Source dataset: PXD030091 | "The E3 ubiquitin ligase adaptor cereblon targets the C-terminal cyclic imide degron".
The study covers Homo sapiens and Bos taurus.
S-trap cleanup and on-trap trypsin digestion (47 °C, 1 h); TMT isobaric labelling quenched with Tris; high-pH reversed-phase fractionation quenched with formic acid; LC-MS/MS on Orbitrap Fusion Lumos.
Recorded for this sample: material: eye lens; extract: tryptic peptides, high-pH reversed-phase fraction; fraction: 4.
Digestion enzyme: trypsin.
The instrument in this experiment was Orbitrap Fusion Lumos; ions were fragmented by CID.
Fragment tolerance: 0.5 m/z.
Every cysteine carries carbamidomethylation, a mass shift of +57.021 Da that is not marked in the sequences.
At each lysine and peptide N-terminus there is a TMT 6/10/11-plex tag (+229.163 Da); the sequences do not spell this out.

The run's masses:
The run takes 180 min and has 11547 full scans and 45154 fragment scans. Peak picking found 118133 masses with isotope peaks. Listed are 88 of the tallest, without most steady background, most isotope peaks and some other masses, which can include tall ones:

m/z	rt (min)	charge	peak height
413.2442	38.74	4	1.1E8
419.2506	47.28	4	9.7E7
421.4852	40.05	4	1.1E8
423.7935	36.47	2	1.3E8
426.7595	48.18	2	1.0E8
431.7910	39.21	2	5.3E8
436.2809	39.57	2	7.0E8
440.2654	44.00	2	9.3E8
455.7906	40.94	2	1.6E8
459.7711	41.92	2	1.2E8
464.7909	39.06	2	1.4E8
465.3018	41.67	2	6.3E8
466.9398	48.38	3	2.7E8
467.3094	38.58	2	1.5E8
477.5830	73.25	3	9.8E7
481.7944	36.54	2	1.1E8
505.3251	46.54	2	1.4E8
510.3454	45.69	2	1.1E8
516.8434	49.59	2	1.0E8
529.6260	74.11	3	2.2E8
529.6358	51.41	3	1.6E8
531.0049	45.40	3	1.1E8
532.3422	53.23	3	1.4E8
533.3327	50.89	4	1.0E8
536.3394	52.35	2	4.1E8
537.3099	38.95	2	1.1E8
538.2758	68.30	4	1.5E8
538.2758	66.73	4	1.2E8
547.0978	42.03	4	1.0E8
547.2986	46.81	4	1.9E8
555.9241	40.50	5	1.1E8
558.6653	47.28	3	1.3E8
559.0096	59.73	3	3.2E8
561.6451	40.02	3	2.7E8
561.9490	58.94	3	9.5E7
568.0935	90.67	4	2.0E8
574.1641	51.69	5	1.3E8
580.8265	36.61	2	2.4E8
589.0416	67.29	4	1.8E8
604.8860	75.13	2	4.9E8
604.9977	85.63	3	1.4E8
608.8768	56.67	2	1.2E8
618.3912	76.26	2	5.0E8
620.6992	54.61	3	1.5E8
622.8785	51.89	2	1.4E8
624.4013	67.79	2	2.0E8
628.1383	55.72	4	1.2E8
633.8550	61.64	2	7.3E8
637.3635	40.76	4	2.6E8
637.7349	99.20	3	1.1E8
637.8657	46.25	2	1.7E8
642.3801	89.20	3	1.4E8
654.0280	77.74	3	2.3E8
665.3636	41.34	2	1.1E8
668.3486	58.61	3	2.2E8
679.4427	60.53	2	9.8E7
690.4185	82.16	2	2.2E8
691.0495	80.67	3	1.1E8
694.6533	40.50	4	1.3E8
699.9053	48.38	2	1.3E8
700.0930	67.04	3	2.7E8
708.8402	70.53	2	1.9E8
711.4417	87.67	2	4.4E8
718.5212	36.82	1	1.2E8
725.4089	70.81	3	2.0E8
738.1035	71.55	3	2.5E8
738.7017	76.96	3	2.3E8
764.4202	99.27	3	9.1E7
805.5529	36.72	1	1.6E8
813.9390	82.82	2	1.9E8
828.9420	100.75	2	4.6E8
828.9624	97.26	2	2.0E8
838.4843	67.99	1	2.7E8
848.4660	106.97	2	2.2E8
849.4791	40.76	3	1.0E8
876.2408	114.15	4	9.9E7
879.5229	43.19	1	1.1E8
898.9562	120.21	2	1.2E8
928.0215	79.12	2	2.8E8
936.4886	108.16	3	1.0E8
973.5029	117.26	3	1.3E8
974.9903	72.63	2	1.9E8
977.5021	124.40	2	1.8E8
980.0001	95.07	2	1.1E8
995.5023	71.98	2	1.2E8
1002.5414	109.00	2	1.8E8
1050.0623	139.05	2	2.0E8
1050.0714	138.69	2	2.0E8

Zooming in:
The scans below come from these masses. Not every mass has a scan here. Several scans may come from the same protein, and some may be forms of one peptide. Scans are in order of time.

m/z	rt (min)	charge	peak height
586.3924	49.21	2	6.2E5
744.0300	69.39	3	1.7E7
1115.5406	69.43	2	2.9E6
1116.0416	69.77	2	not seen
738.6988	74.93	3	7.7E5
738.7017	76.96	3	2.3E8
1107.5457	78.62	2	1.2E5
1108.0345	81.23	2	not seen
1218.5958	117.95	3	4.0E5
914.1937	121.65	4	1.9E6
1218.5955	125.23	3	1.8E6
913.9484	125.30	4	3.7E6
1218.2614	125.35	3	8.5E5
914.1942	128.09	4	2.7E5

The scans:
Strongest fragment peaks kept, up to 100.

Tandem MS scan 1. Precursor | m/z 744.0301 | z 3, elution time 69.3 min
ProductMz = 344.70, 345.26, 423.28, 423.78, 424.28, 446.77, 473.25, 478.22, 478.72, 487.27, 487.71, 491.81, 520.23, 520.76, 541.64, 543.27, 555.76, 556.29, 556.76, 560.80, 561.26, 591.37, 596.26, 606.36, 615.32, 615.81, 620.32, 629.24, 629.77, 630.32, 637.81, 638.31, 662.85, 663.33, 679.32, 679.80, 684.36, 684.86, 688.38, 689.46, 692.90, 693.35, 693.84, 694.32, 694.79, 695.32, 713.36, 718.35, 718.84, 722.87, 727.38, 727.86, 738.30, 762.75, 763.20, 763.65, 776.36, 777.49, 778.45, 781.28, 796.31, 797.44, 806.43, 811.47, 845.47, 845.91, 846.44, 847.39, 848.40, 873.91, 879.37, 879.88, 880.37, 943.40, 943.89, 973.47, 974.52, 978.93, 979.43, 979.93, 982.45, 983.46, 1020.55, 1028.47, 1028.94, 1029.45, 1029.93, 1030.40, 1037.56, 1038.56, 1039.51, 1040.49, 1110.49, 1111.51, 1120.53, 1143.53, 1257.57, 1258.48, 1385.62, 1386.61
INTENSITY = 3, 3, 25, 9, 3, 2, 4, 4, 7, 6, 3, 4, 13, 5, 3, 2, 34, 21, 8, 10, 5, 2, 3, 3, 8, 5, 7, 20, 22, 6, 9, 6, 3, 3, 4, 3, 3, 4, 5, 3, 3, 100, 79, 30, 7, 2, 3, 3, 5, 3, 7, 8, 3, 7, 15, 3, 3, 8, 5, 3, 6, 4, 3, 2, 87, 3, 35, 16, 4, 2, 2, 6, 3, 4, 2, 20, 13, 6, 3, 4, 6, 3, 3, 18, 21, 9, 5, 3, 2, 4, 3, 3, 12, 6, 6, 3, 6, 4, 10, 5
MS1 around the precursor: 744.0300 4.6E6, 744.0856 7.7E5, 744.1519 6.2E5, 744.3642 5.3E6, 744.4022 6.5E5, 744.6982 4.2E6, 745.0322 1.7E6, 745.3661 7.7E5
Putative IDs:
1) HWNEWGAFQPQM[Oxidation]QAVR, near certain
Matched peaks: 345.26 y3, 423.28 y7++, 473.25 y4, 487.27 y8++, 520.23 b6++, 555.76 b7++, 560.80 y9++, 629.77 b8++, 693.35 b9++, 796.31 b4, 797.44 b4 isotope, 845.47 y7, 973.47 y8, 974.52 y8 isotope, 982.45 b5, 983.46 b5 isotope, 1028.94 b15++, 1110.49 b7, 1111.51 b7 isotope, 1120.53 y9, 1257.57 b8, 1258.48 b8 isotope, 1385.62 b9, 1386.61 b9 isotope

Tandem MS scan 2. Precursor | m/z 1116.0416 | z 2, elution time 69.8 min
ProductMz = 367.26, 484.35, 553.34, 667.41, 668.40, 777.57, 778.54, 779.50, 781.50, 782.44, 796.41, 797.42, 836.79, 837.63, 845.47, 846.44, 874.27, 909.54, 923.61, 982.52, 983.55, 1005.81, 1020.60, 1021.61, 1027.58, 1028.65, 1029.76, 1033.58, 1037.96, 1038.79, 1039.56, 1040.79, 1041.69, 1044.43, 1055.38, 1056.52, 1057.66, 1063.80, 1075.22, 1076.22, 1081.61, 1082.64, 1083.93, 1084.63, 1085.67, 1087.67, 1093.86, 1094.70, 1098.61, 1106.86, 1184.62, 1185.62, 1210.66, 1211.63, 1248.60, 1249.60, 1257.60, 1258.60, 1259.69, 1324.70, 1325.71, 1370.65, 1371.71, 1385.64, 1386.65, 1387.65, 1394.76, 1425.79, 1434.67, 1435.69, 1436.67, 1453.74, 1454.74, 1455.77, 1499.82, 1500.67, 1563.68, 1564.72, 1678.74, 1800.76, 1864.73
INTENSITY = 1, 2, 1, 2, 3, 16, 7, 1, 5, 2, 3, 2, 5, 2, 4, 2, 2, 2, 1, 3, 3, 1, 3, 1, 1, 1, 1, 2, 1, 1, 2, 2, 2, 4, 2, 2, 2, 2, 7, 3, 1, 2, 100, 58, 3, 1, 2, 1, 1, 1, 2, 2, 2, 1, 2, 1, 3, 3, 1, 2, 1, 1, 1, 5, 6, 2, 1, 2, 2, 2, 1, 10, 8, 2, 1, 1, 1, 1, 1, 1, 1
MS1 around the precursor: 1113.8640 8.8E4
Putative IDs:
1) HWNEWGAFQPQM[Oxidation]QAVR selected as M+1, toss-up
2) HWNEWGAFQ[Deamidated]PQM[Oxidation]QAVR, long shot
3) HWNEWGAFQPQM[Oxidation]Q[Deamidated]AVR, long shot
4) HWNEWGAFQPQ[Deamidated]M[Oxidation]QAVR, long shot
Matched peaks for the leading candidate: 796.41 b4, 797.42 b4 isotope, 845.47 y7, 846.44 y7 isotope, 982.52 b5, 983.55 b5 isotope, 1039.56 b6, 1082.64 a7, 1257.60 b8, 1258.60 b8 isotope, 1385.64 b9, 1386.65 b9 isotope

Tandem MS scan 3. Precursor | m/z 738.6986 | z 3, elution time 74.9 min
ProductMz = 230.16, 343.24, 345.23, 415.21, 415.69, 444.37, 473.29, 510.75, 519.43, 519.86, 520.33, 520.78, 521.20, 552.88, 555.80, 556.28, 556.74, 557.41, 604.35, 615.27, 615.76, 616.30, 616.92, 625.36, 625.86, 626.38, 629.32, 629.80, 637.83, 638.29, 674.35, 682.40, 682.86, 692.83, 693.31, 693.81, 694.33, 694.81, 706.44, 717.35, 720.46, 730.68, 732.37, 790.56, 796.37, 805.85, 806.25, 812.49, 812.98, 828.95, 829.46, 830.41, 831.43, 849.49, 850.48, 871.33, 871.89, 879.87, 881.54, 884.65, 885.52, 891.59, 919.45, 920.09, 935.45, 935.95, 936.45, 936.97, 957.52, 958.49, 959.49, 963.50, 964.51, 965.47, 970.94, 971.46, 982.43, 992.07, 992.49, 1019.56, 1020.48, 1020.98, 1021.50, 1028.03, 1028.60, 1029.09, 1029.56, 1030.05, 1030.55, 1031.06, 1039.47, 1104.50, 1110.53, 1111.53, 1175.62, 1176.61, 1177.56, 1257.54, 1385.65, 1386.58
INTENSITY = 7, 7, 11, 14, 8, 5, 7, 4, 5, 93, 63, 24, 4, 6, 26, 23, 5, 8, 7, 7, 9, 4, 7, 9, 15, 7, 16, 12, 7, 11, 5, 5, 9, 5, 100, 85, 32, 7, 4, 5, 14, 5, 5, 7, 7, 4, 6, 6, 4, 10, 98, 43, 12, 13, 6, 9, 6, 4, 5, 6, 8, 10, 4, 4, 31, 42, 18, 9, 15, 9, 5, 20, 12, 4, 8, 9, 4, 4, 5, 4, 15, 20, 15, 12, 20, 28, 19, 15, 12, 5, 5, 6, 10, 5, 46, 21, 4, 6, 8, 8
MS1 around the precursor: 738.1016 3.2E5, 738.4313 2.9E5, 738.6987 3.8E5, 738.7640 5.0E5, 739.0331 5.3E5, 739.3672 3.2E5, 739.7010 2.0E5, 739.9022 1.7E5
Compared with scan 1, the neutral mass is about 15.99 Da lighter. Recurring here: scan 1's b7, b7++, b8, b8++, b9, b9++, y3 and y4. Moved by the same mass, divided by the ion's charge: that scan's b15++ to 1020.98, y7 to 829.46, y7++ to 415.21, y8 to 957.52, y9 to 1104.50.
Putative IDs:
1) HWNEWGAFQPQMQAVR, near certain
Matched peaks: 345.23 y3, 415.21 y7++, 473.29 y4, 520.33 b6++, 552.88 y9++, 555.80 b7++, 604.35 y5, 629.32 b8++, 693.31 b9++, 732.37 y6, 796.37 b4, 829.46 y7, 830.41 y7 isotope, 871.33 b12++, 935.45 b13++, 957.52 y8, 958.49 y8 isotope, 970.94 b14++, 982.43 b5, 1020.98 b15++, 1039.47 b6, 1104.50 y9, 1110.53 b7, 1111.53 b7 isotope, 1175.62 y10, 1176.61 y10 isotope, 1257.54 b8, 1385.65 b9, 1386.58 b9 isotope

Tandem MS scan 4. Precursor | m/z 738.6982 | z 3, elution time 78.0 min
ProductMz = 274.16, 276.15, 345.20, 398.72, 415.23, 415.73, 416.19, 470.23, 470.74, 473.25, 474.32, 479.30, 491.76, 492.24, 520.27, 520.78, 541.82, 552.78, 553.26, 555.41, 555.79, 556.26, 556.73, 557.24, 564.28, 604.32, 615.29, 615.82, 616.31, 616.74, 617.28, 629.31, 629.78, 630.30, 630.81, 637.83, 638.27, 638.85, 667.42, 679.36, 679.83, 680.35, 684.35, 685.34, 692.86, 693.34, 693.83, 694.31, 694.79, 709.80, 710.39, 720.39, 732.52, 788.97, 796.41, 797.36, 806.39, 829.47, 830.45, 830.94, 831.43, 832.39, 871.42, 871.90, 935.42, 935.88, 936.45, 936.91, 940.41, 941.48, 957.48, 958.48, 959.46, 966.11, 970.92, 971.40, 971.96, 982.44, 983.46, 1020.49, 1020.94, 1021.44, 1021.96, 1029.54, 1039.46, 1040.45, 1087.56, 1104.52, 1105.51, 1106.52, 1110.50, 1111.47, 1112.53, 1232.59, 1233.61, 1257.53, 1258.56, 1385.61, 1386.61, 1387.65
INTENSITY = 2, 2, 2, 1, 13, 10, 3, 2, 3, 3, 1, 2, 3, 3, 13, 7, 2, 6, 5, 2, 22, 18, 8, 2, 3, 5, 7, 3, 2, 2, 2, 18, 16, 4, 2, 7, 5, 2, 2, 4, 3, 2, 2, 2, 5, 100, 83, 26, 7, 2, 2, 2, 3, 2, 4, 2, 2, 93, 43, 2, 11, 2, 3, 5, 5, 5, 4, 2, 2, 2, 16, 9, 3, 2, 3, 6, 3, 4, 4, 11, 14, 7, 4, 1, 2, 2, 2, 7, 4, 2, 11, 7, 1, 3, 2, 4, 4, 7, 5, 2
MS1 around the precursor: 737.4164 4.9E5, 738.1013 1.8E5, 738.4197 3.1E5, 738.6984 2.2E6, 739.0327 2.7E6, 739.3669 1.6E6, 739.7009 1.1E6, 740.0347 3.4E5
Same precursor as scan 3, but 3 min later. Recurring here: scan 3's y3, y4, y5, y7, y7++, y8, y9 and y9++.
Putative IDs:
1) HWNEWGAFQPQMQAVR, near certain
Matched peaks: 274.16 y2, 345.20 y3, 415.23 y7++, 473.25 y4, 474.32 y4 isotope, 520.27 b6++, 552.78 y9++, 553.26 b2, 555.79 b7++, 604.32 y5, 629.31 b8++, 693.34 b9++, 709.80 y12++, 796.41 b4, 797.36 b4 isotope, 829.47 y7, 830.45 y7 isotope, 871.42 b12++, 935.42 b13++, 957.48 y8, 958.48 y8 isotope, 970.92 b14++, 982.44 b5, 1020.94 b15++, 1039.46 b6, 1040.45 b6 isotope, 1104.52 y9, 1105.51 y9 isotope, 1110.50 b7, 1111.47 b7 isotope, 1232.59 y11, 1233.61 y11 isotope, 1257.53 b8, 1258.56 b8 isotope, 1385.61 b9, 1386.61 b9 isotope

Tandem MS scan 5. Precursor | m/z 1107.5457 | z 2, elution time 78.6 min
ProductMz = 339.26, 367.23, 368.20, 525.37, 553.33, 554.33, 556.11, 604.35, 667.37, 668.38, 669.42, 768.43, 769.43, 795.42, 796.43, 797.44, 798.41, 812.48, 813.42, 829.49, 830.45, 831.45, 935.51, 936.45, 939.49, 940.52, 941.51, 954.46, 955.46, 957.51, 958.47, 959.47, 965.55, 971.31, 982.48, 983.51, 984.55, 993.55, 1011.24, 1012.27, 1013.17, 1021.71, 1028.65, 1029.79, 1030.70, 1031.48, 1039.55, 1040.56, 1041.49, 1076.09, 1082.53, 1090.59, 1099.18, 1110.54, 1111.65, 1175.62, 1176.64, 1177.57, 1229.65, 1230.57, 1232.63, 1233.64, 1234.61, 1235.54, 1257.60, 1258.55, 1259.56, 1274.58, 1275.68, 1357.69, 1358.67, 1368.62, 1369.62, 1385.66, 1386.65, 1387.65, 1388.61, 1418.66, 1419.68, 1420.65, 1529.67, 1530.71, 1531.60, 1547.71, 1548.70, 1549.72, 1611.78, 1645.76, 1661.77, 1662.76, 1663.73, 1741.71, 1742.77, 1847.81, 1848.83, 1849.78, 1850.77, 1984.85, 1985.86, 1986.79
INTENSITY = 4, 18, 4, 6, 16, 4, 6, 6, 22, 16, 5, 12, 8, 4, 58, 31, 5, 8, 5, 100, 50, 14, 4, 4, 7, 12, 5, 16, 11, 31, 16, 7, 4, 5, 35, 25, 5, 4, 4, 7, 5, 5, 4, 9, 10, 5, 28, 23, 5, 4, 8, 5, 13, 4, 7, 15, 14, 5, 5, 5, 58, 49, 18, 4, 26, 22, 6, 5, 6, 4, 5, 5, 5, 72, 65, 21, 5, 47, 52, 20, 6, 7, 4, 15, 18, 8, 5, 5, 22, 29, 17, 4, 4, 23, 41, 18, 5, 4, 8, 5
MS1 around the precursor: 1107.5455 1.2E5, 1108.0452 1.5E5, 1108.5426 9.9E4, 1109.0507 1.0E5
Same neutral mass as scan 3, in a different charge state, but 4 min later. Recurring here: scan 3's b6, b7, b8, b9, y5, y7, y8 and y10.
Putative IDs:
1) HWNEWGAFQPQMQAVR, near certain
Matched peaks: 339.26 a1, 367.23 b1, 368.20 b1 isotope, 525.37 a2, 553.33 b2, 554.33 b2 isotope, 604.35 y5, 667.37 b3, 768.43 a4, 796.43 b4, 797.44 b4 isotope, 812.48 y7-NH3, 813.42 y7-NH3 isotope, 829.49 y7, 830.45 y7 isotope, 939.49 y8-H2O, 940.52 y8-NH3, 941.51 y8-NH3 isotope, 954.46 a5, 957.51 y8, 958.47 y8 isotope, 965.55 b5-NH3, 982.48 b5, 983.51 b5 isotope, 1039.55 b6, 1040.56 b6 isotope, 1082.53 a7, 1110.54 b7, 1175.62 y10, 1176.64 y10 isotope, 1229.65 a8, 1232.63 y11, 1233.64 y11 isotope, 1257.60 b8, 1258.55 b8 isotope, 1357.69 a9, 1368.62 b9-NH3, 1369.62 b9-NH3 isotope, 1385.66 b9, 1386.65 b9 isotope, 1418.66 y12, 1419.68 y12 isotope, 1529.67 y13-H2O, 1530.71 y13-NH3, 1531.60 y13-NH3 isotope, 1547.71 y13, 1661.77 y14, 1741.71 b12, 1742.77 b12 isotope, 1847.81 y15

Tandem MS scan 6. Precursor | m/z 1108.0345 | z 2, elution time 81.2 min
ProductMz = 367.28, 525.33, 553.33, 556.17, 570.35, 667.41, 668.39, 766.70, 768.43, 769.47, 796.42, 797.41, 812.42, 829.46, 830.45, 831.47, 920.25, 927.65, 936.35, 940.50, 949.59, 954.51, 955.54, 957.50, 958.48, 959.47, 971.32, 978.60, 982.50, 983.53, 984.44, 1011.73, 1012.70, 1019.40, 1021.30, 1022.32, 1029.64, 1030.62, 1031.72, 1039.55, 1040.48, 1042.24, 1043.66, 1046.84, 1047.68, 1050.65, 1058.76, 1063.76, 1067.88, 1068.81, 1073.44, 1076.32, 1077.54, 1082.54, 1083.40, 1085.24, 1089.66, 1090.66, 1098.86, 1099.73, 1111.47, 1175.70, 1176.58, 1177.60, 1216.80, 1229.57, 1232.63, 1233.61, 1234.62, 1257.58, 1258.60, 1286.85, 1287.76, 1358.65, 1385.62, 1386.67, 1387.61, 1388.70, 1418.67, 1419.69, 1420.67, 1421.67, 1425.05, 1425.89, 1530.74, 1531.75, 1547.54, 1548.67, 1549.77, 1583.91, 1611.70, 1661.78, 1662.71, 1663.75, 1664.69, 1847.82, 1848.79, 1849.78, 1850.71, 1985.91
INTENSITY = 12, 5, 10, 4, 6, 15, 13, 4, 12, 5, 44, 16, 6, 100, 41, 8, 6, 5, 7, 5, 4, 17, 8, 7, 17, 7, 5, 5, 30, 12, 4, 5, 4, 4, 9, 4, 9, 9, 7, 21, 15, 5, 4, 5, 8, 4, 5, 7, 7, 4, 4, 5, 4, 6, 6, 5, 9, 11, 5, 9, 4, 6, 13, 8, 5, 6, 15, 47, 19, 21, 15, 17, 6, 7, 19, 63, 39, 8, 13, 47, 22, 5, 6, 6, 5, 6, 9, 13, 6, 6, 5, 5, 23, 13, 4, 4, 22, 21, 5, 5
Against scan 5, this peptide measures about 0.98 Da heavier. Shared peaks include scan 5's b1, b2, b3, b4, b5, b6, b8 and y7.
Putative IDs:
1) HWNEWGAFQ[Deamidated]PQMQAVR, toss-up
2) HWNEWGAFQPQ[Deamidated]MQAVR, long shot
3) HWNEWGAFQPQMQ[Deamidated]AVR, long shot
Matched peaks for the leading candidate: 367.28 b1, 525.33 a2, 553.33 b2, 667.41 b3, 768.43 a4, 796.42 b4, 797.41 b4 isotope, 812.42 y7-NH3, 829.46 y7, 830.45 y7 isotope, 940.50 y8-H2O, 954.51 a5, 958.48 y8, 959.47 y8 isotope, 982.50 b5, 983.53 b5 isotope, 1039.55 b6, 1040.48 b6 isotope, 1082.54 a7, 1176.58 y10, 1177.60 y10 isotope, 1229.57 a8, 1233.61 y11, 1234.62 y11 isotope, 1257.58 b8, 1258.60 b8 isotope, 1358.65 a9, 1386.67 b9, 1387.61 b9 isotope, 1419.69 y12, 1420.67 y12 isotope, 1530.74 y13-H2O, 1531.75 y13-NH3, 1548.67 y13, 1549.77 y13 isotope, 1611.70 b11, 1662.71 y14, 1663.75 y14 isotope, 1848.79 y15, 1849.78 y15 isotope

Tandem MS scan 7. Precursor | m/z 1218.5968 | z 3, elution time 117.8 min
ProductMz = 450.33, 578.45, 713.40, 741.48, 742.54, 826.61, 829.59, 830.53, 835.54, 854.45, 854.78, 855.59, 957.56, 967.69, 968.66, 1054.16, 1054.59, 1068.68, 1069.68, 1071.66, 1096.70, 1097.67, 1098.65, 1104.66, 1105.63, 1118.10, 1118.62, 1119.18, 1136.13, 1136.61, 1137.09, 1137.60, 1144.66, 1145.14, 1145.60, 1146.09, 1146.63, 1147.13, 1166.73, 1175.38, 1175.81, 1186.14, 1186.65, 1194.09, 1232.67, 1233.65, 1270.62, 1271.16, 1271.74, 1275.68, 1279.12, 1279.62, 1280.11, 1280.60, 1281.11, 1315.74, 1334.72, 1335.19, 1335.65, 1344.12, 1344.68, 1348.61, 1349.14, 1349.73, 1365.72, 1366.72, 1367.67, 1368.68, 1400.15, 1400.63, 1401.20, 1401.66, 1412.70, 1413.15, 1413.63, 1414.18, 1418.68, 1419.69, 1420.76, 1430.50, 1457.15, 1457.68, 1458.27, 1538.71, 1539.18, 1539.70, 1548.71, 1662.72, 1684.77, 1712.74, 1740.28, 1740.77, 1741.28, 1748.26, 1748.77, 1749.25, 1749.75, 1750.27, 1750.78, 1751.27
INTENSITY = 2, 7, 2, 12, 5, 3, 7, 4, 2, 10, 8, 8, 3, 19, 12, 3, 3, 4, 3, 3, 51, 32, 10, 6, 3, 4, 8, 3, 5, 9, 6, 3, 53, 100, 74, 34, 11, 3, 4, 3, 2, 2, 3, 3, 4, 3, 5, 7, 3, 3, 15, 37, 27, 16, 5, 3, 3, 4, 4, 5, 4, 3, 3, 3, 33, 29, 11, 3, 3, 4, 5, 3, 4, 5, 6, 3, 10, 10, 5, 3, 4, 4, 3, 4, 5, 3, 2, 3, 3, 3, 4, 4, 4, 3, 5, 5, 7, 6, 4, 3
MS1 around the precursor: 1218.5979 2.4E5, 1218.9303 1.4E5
Relative to scan 5, the neutral mass is about 1439.69 Da heavier. Shared peaks include scan 5's y7, y8 and y12.
Putative IDs:
1) GYQYLLEPGDFRHWN[Deamidated]EWGAFQPQMQAVR, likely
Matched peaks: 450.33 b2, 578.45 b3, 741.48 b4, 742.54 b4 isotope, 829.59 y7, 830.53 y7 isotope, 854.45 b5, 957.56 y8, 967.69 b6, 968.66 b6 isotope, 1054.16 b15++, 1071.66 y17++, 1096.70 b7, 1097.67 b7 isotope, 1104.66 y9, 1105.63 y9 isotope, 1118.62 b16++, 1145.14 y18++, 1275.68 b19++, 1279.62 y21++, 1365.72 b10, 1366.72 b10 isotope, 1418.68 y12, 1419.69 y12 isotope, 1662.72 y14

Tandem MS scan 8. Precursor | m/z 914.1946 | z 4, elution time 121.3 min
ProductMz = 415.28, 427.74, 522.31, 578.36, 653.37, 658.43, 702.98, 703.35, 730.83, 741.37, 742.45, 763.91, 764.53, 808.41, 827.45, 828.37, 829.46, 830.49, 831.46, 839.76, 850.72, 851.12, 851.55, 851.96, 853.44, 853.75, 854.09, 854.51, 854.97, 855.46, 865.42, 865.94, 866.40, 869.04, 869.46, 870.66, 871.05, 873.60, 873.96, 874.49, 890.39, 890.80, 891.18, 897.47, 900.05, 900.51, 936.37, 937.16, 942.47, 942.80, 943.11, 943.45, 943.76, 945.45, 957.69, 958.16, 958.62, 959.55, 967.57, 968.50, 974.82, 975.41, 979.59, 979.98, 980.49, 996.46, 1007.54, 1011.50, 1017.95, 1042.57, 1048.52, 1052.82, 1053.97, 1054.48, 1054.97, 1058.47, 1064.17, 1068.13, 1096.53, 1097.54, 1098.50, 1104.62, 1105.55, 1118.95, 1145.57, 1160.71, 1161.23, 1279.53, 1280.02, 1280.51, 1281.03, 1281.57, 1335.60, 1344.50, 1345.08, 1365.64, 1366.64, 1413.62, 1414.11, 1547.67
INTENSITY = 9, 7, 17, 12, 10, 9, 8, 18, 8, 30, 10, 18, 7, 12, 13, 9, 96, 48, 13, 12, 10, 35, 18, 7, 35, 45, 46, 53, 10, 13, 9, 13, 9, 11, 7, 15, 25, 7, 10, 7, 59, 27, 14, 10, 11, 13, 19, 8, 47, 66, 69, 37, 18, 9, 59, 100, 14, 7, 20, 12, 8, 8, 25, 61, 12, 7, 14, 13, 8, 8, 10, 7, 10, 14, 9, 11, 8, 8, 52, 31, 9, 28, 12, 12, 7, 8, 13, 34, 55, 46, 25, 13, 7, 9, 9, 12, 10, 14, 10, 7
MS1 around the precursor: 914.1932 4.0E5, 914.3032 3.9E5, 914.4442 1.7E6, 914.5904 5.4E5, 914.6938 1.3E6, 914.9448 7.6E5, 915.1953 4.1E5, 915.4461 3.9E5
Against scan 5, the neutral mass is about 1439.67 Da heavier. Recurring here: scan 5's y7, y8 and y13.
Putative IDs:
1) GYQYLLEPGDFRHWN[Deamidated]EWGAFQPQMQAVR, likely
2) GYQYLLEPGDFRHWNEWGAFQ[Deamidated]PQMQAVR, long shot
3) GYQYLLEPGDFR[Deamidated]HWNEWGAFQPQMQAVR, long shot
Matched peaks for the leading candidate: 415.28 y7++, 427.74 b5++, 578.36 b3, 703.35 b15+++, 741.37 b4, 742.45 b4 isotope, 808.41 b17+++, 829.46 y7, 830.49 y7 isotope, 851.12 b19+++, 853.75 y21+++, 854.51 b5, 942.80 b21+++, 957.69 y8, 967.57 b6, 968.50 b6 isotope, 996.46 b14++, 1053.97 b15++, 1096.53 b7, 1097.54 b7 isotope, 1104.62 y9, 1105.55 y9 isotope, 1280.02 y21++, 1365.64 b10, 1366.64 b10 isotope, 1547.67 y13

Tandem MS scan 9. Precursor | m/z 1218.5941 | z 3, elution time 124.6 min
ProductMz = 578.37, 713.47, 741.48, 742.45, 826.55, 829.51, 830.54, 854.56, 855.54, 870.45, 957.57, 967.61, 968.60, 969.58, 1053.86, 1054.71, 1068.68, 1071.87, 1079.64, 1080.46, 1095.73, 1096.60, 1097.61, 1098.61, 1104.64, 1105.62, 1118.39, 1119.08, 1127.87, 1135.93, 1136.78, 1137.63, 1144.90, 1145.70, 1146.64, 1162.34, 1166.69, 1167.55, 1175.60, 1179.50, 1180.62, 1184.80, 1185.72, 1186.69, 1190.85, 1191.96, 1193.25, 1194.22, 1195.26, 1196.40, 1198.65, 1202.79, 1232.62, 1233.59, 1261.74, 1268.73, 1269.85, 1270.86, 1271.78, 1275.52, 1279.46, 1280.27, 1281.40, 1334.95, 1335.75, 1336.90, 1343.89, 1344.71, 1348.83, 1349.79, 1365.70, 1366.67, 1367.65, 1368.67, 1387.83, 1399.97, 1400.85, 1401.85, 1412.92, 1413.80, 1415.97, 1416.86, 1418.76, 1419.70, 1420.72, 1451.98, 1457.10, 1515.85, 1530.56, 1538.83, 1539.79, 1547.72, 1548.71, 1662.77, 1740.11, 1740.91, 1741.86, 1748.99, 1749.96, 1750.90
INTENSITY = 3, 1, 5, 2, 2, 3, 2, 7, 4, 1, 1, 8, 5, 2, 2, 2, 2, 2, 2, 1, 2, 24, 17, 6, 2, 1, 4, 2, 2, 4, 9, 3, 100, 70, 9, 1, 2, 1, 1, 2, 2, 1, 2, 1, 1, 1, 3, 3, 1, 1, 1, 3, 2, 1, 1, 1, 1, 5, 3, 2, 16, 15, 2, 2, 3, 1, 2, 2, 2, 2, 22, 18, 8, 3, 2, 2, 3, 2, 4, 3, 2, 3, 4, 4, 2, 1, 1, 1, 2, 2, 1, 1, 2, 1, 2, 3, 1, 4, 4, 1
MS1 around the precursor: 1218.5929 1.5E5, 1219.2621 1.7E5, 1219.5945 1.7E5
Putative IDs:
1) GYQYLLEPGDFRHWN[Deamidated]EWGAFQPQMQAVR, very likely
Matched peaks: 578.37 b3, 741.48 b4, 742.45 b4 isotope, 829.51 y7, 854.56 b5, 855.54 b5 isotope, 967.61 b6, 968.60 b6 isotope, 1096.60 b7, 1097.61 b7 isotope, 1104.64 y9, 1105.62 y9 isotope, 1144.90 y18++, 1279.46 y21++, 1365.70 b10, 1366.67 b10 isotope, 1418.76 y12, 1419.70 y12 isotope, 1538.83 y25++

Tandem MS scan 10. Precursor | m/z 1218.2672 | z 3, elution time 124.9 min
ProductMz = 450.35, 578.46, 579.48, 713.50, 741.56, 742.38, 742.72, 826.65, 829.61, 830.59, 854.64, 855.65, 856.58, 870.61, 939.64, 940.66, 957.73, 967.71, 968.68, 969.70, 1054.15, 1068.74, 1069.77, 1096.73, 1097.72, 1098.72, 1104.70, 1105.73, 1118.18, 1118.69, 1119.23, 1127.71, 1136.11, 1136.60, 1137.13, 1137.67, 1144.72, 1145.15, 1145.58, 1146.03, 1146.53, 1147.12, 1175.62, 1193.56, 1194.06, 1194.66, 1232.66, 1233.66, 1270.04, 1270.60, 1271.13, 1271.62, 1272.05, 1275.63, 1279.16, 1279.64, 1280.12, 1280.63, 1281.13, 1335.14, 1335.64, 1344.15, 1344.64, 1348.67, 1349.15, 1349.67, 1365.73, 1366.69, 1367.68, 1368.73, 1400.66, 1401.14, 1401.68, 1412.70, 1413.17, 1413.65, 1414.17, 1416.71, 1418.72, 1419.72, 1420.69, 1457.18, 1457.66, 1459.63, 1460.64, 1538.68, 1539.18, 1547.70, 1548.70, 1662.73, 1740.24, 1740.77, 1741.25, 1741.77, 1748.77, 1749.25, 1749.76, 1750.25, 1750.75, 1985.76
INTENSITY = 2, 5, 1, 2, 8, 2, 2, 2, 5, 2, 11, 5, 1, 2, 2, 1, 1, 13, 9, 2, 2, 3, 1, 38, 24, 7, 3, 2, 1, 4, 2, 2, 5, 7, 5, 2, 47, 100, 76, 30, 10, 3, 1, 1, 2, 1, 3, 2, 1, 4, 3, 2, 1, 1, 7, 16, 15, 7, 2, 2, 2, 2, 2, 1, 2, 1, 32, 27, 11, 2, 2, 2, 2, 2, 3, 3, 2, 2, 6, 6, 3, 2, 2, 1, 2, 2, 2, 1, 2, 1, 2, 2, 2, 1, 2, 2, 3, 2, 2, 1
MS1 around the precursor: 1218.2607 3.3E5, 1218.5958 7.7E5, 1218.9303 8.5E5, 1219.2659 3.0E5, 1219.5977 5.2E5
Compared with scan 9, this peptide measures about 0.98 Da lighter. Recurring here: scan 9's b6, b7, b10, y7, y9, y12, y18++ and y21++.
Putative IDs:
1) GYQYLLEPGDFRHWNEWGAFQPQMQAVR, very likely
Matched peaks: 578.46 b3, 579.48 b3 isotope, 741.56 b4, 742.38 b4 isotope, 826.65 a5, 829.61 y7, 830.59 y7 isotope, 854.64 b5, 855.65 b5 isotope, 967.71 b6, 968.68 b6 isotope, 1096.73 b7, 1097.72 b7 isotope, 1104.70 y9, 1105.73 y9 isotope, 1144.72 y18++, 1279.16 y21++, 1365.73 b10, 1366.69 b10 isotope, 1418.72 y12, 1419.72 y12 isotope

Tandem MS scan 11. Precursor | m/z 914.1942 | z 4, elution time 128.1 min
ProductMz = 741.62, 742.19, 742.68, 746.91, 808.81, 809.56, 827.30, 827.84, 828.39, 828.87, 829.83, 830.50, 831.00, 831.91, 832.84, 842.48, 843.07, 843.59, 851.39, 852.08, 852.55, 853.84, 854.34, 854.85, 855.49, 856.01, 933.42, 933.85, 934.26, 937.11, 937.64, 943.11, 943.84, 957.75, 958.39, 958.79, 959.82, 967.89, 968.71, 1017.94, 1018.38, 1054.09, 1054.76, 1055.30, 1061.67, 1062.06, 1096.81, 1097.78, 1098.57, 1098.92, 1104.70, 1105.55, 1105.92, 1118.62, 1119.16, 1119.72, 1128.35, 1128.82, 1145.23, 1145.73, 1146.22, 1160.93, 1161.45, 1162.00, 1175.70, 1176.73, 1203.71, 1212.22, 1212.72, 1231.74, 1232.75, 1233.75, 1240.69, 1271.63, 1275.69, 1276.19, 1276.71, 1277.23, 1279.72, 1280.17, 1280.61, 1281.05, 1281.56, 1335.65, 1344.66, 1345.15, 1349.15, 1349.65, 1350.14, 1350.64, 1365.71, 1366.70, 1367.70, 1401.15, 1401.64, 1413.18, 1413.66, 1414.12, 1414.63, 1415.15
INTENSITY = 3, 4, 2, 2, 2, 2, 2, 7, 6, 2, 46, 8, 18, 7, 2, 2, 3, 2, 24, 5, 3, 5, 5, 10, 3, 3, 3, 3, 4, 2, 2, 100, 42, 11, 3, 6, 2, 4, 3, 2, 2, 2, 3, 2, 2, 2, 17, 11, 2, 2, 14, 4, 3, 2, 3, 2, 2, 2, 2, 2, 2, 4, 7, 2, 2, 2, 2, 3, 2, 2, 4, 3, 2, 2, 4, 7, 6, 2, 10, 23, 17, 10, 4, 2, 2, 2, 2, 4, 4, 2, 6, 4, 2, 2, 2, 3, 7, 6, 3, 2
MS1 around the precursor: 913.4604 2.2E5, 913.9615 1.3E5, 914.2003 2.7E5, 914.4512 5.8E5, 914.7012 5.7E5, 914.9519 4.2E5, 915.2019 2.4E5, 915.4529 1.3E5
Same neutral mass as scan 9, at another charge, but 3 min later. The peaks in common include scan 9's b4, b5, b6, b7, y7, y9 and y21++.
Putative IDs:
1) GYQYLLEPGDFRHWN[Deamidated]EWGAFQPQMQAVR, likely
2) GYQYLLEPGDFR[Deamidated]HWNEWGAFQPQMQAVR, long shot
3) GYQ[Deamidated]YLLEPGDFRHWNEWGAFQPQMQAVR, long shot
Matched peaks for the leading candidate: 741.62 b4, 829.83 y7, 854.85 b5, 957.75 y8, 967.89 b6, 968.71 b6 isotope, 1096.81 b7, 1097.78 b7 isotope, 1104.70 y9, 1105.55 y9 isotope, 1279.72 y21++

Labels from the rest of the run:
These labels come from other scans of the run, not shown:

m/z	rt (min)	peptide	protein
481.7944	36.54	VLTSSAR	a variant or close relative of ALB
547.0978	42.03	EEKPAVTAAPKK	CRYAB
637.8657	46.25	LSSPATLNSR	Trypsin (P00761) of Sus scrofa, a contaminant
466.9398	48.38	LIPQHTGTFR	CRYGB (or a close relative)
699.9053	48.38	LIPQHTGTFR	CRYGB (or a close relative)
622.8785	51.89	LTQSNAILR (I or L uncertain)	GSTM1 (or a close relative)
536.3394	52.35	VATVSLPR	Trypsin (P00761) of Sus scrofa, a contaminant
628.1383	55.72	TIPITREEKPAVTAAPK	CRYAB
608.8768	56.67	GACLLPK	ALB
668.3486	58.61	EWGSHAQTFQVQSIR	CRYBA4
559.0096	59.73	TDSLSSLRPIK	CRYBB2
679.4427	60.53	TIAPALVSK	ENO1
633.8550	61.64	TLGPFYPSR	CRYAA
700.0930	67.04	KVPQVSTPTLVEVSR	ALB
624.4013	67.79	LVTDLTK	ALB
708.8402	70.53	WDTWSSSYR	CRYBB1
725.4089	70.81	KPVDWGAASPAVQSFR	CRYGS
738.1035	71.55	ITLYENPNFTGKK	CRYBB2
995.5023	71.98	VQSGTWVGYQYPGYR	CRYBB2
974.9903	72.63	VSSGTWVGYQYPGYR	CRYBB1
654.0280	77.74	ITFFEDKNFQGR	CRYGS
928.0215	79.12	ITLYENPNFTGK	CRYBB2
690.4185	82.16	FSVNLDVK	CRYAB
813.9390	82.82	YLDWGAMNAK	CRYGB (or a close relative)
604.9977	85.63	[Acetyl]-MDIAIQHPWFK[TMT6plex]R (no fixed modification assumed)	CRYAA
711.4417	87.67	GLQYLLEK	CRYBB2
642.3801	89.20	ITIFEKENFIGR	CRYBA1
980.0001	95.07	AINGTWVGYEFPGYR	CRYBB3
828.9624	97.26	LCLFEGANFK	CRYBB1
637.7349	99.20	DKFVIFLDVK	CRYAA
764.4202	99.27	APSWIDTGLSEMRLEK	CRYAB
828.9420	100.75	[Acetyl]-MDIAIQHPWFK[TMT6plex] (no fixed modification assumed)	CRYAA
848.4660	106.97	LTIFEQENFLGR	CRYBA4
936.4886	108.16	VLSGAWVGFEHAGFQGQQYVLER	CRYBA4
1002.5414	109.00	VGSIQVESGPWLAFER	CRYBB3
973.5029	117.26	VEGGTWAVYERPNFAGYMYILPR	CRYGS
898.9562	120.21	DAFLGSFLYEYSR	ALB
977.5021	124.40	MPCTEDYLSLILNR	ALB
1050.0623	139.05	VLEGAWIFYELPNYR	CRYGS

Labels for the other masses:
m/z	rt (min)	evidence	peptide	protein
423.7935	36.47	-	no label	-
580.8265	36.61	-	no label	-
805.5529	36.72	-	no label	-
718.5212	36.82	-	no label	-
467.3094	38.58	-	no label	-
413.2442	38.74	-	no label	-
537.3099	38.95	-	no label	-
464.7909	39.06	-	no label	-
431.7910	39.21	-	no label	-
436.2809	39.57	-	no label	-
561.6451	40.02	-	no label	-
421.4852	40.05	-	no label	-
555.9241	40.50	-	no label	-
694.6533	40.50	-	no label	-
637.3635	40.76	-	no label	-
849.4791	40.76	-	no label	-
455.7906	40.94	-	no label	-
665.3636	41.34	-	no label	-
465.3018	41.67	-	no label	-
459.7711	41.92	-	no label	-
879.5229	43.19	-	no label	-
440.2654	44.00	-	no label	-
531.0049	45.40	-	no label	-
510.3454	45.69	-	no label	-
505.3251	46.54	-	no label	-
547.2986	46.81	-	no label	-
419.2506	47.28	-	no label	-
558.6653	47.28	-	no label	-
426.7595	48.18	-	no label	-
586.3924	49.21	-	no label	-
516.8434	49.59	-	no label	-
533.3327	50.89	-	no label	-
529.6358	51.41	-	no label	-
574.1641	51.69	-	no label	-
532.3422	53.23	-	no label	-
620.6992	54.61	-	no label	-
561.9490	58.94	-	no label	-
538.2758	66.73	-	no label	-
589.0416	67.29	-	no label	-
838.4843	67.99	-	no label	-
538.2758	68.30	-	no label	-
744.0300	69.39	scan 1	HWNEWGAFQPQM[Oxidation]QAVR	CRYBB1
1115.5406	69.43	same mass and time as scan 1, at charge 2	HWNEWGAFQPQM[Oxidation]QAVR	CRYBB1
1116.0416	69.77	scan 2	HWNEWGAFQPQM[Oxidation]QAVR selected as M+1 (only a guess)	CRYBB1, if the peptide is right
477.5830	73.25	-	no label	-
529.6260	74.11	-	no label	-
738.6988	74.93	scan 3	HWNEWGAFQPQMQAVR	CRYBB1
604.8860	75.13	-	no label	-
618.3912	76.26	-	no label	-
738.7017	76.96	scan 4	HWNEWGAFQPQMQAVR	CRYBB1
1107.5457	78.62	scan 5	HWNEWGAFQPQMQAVR	CRYBB1
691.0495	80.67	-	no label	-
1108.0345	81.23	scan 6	HWNEWGAFQ[Deamidated]PQMQAVR (uncertain)	CRYBB1, if the peptide is right
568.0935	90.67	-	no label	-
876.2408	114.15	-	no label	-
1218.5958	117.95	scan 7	GYQYLLEPGDFRHWN[Deamidated]EWGAFQPQMQAVR (uncertain)	CRYBB1, if the peptide is right
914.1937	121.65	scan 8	GYQYLLEPGDFRHWN[Deamidated]EWGAFQPQMQAVR (site uncertain)	CRYBB1
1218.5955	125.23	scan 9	GYQYLLEPGDFRHWN[Deamidated]EWGAFQPQMQAVR	CRYBB1
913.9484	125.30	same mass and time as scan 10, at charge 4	GYQYLLEPGDFRHWNEWGAFQPQMQAVR	CRYBB1
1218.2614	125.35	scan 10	GYQYLLEPGDFRHWNEWGAFQPQMQAVR	CRYBB1
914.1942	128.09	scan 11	GYQYLLEPGDFRHWN[Deamidated]EWGAFQPQMQAVR (site uncertain)	CRYBB1
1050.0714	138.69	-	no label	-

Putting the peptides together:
- Scans 1, 3, 4, 5, 8, 9, 10 and 11: 2 peptides of Beta-crystallin B1 (CRYBB1, P07318). These scans cover residues 204-231 of its 253 residues. Scans 2, 6 and 7 may belong here too.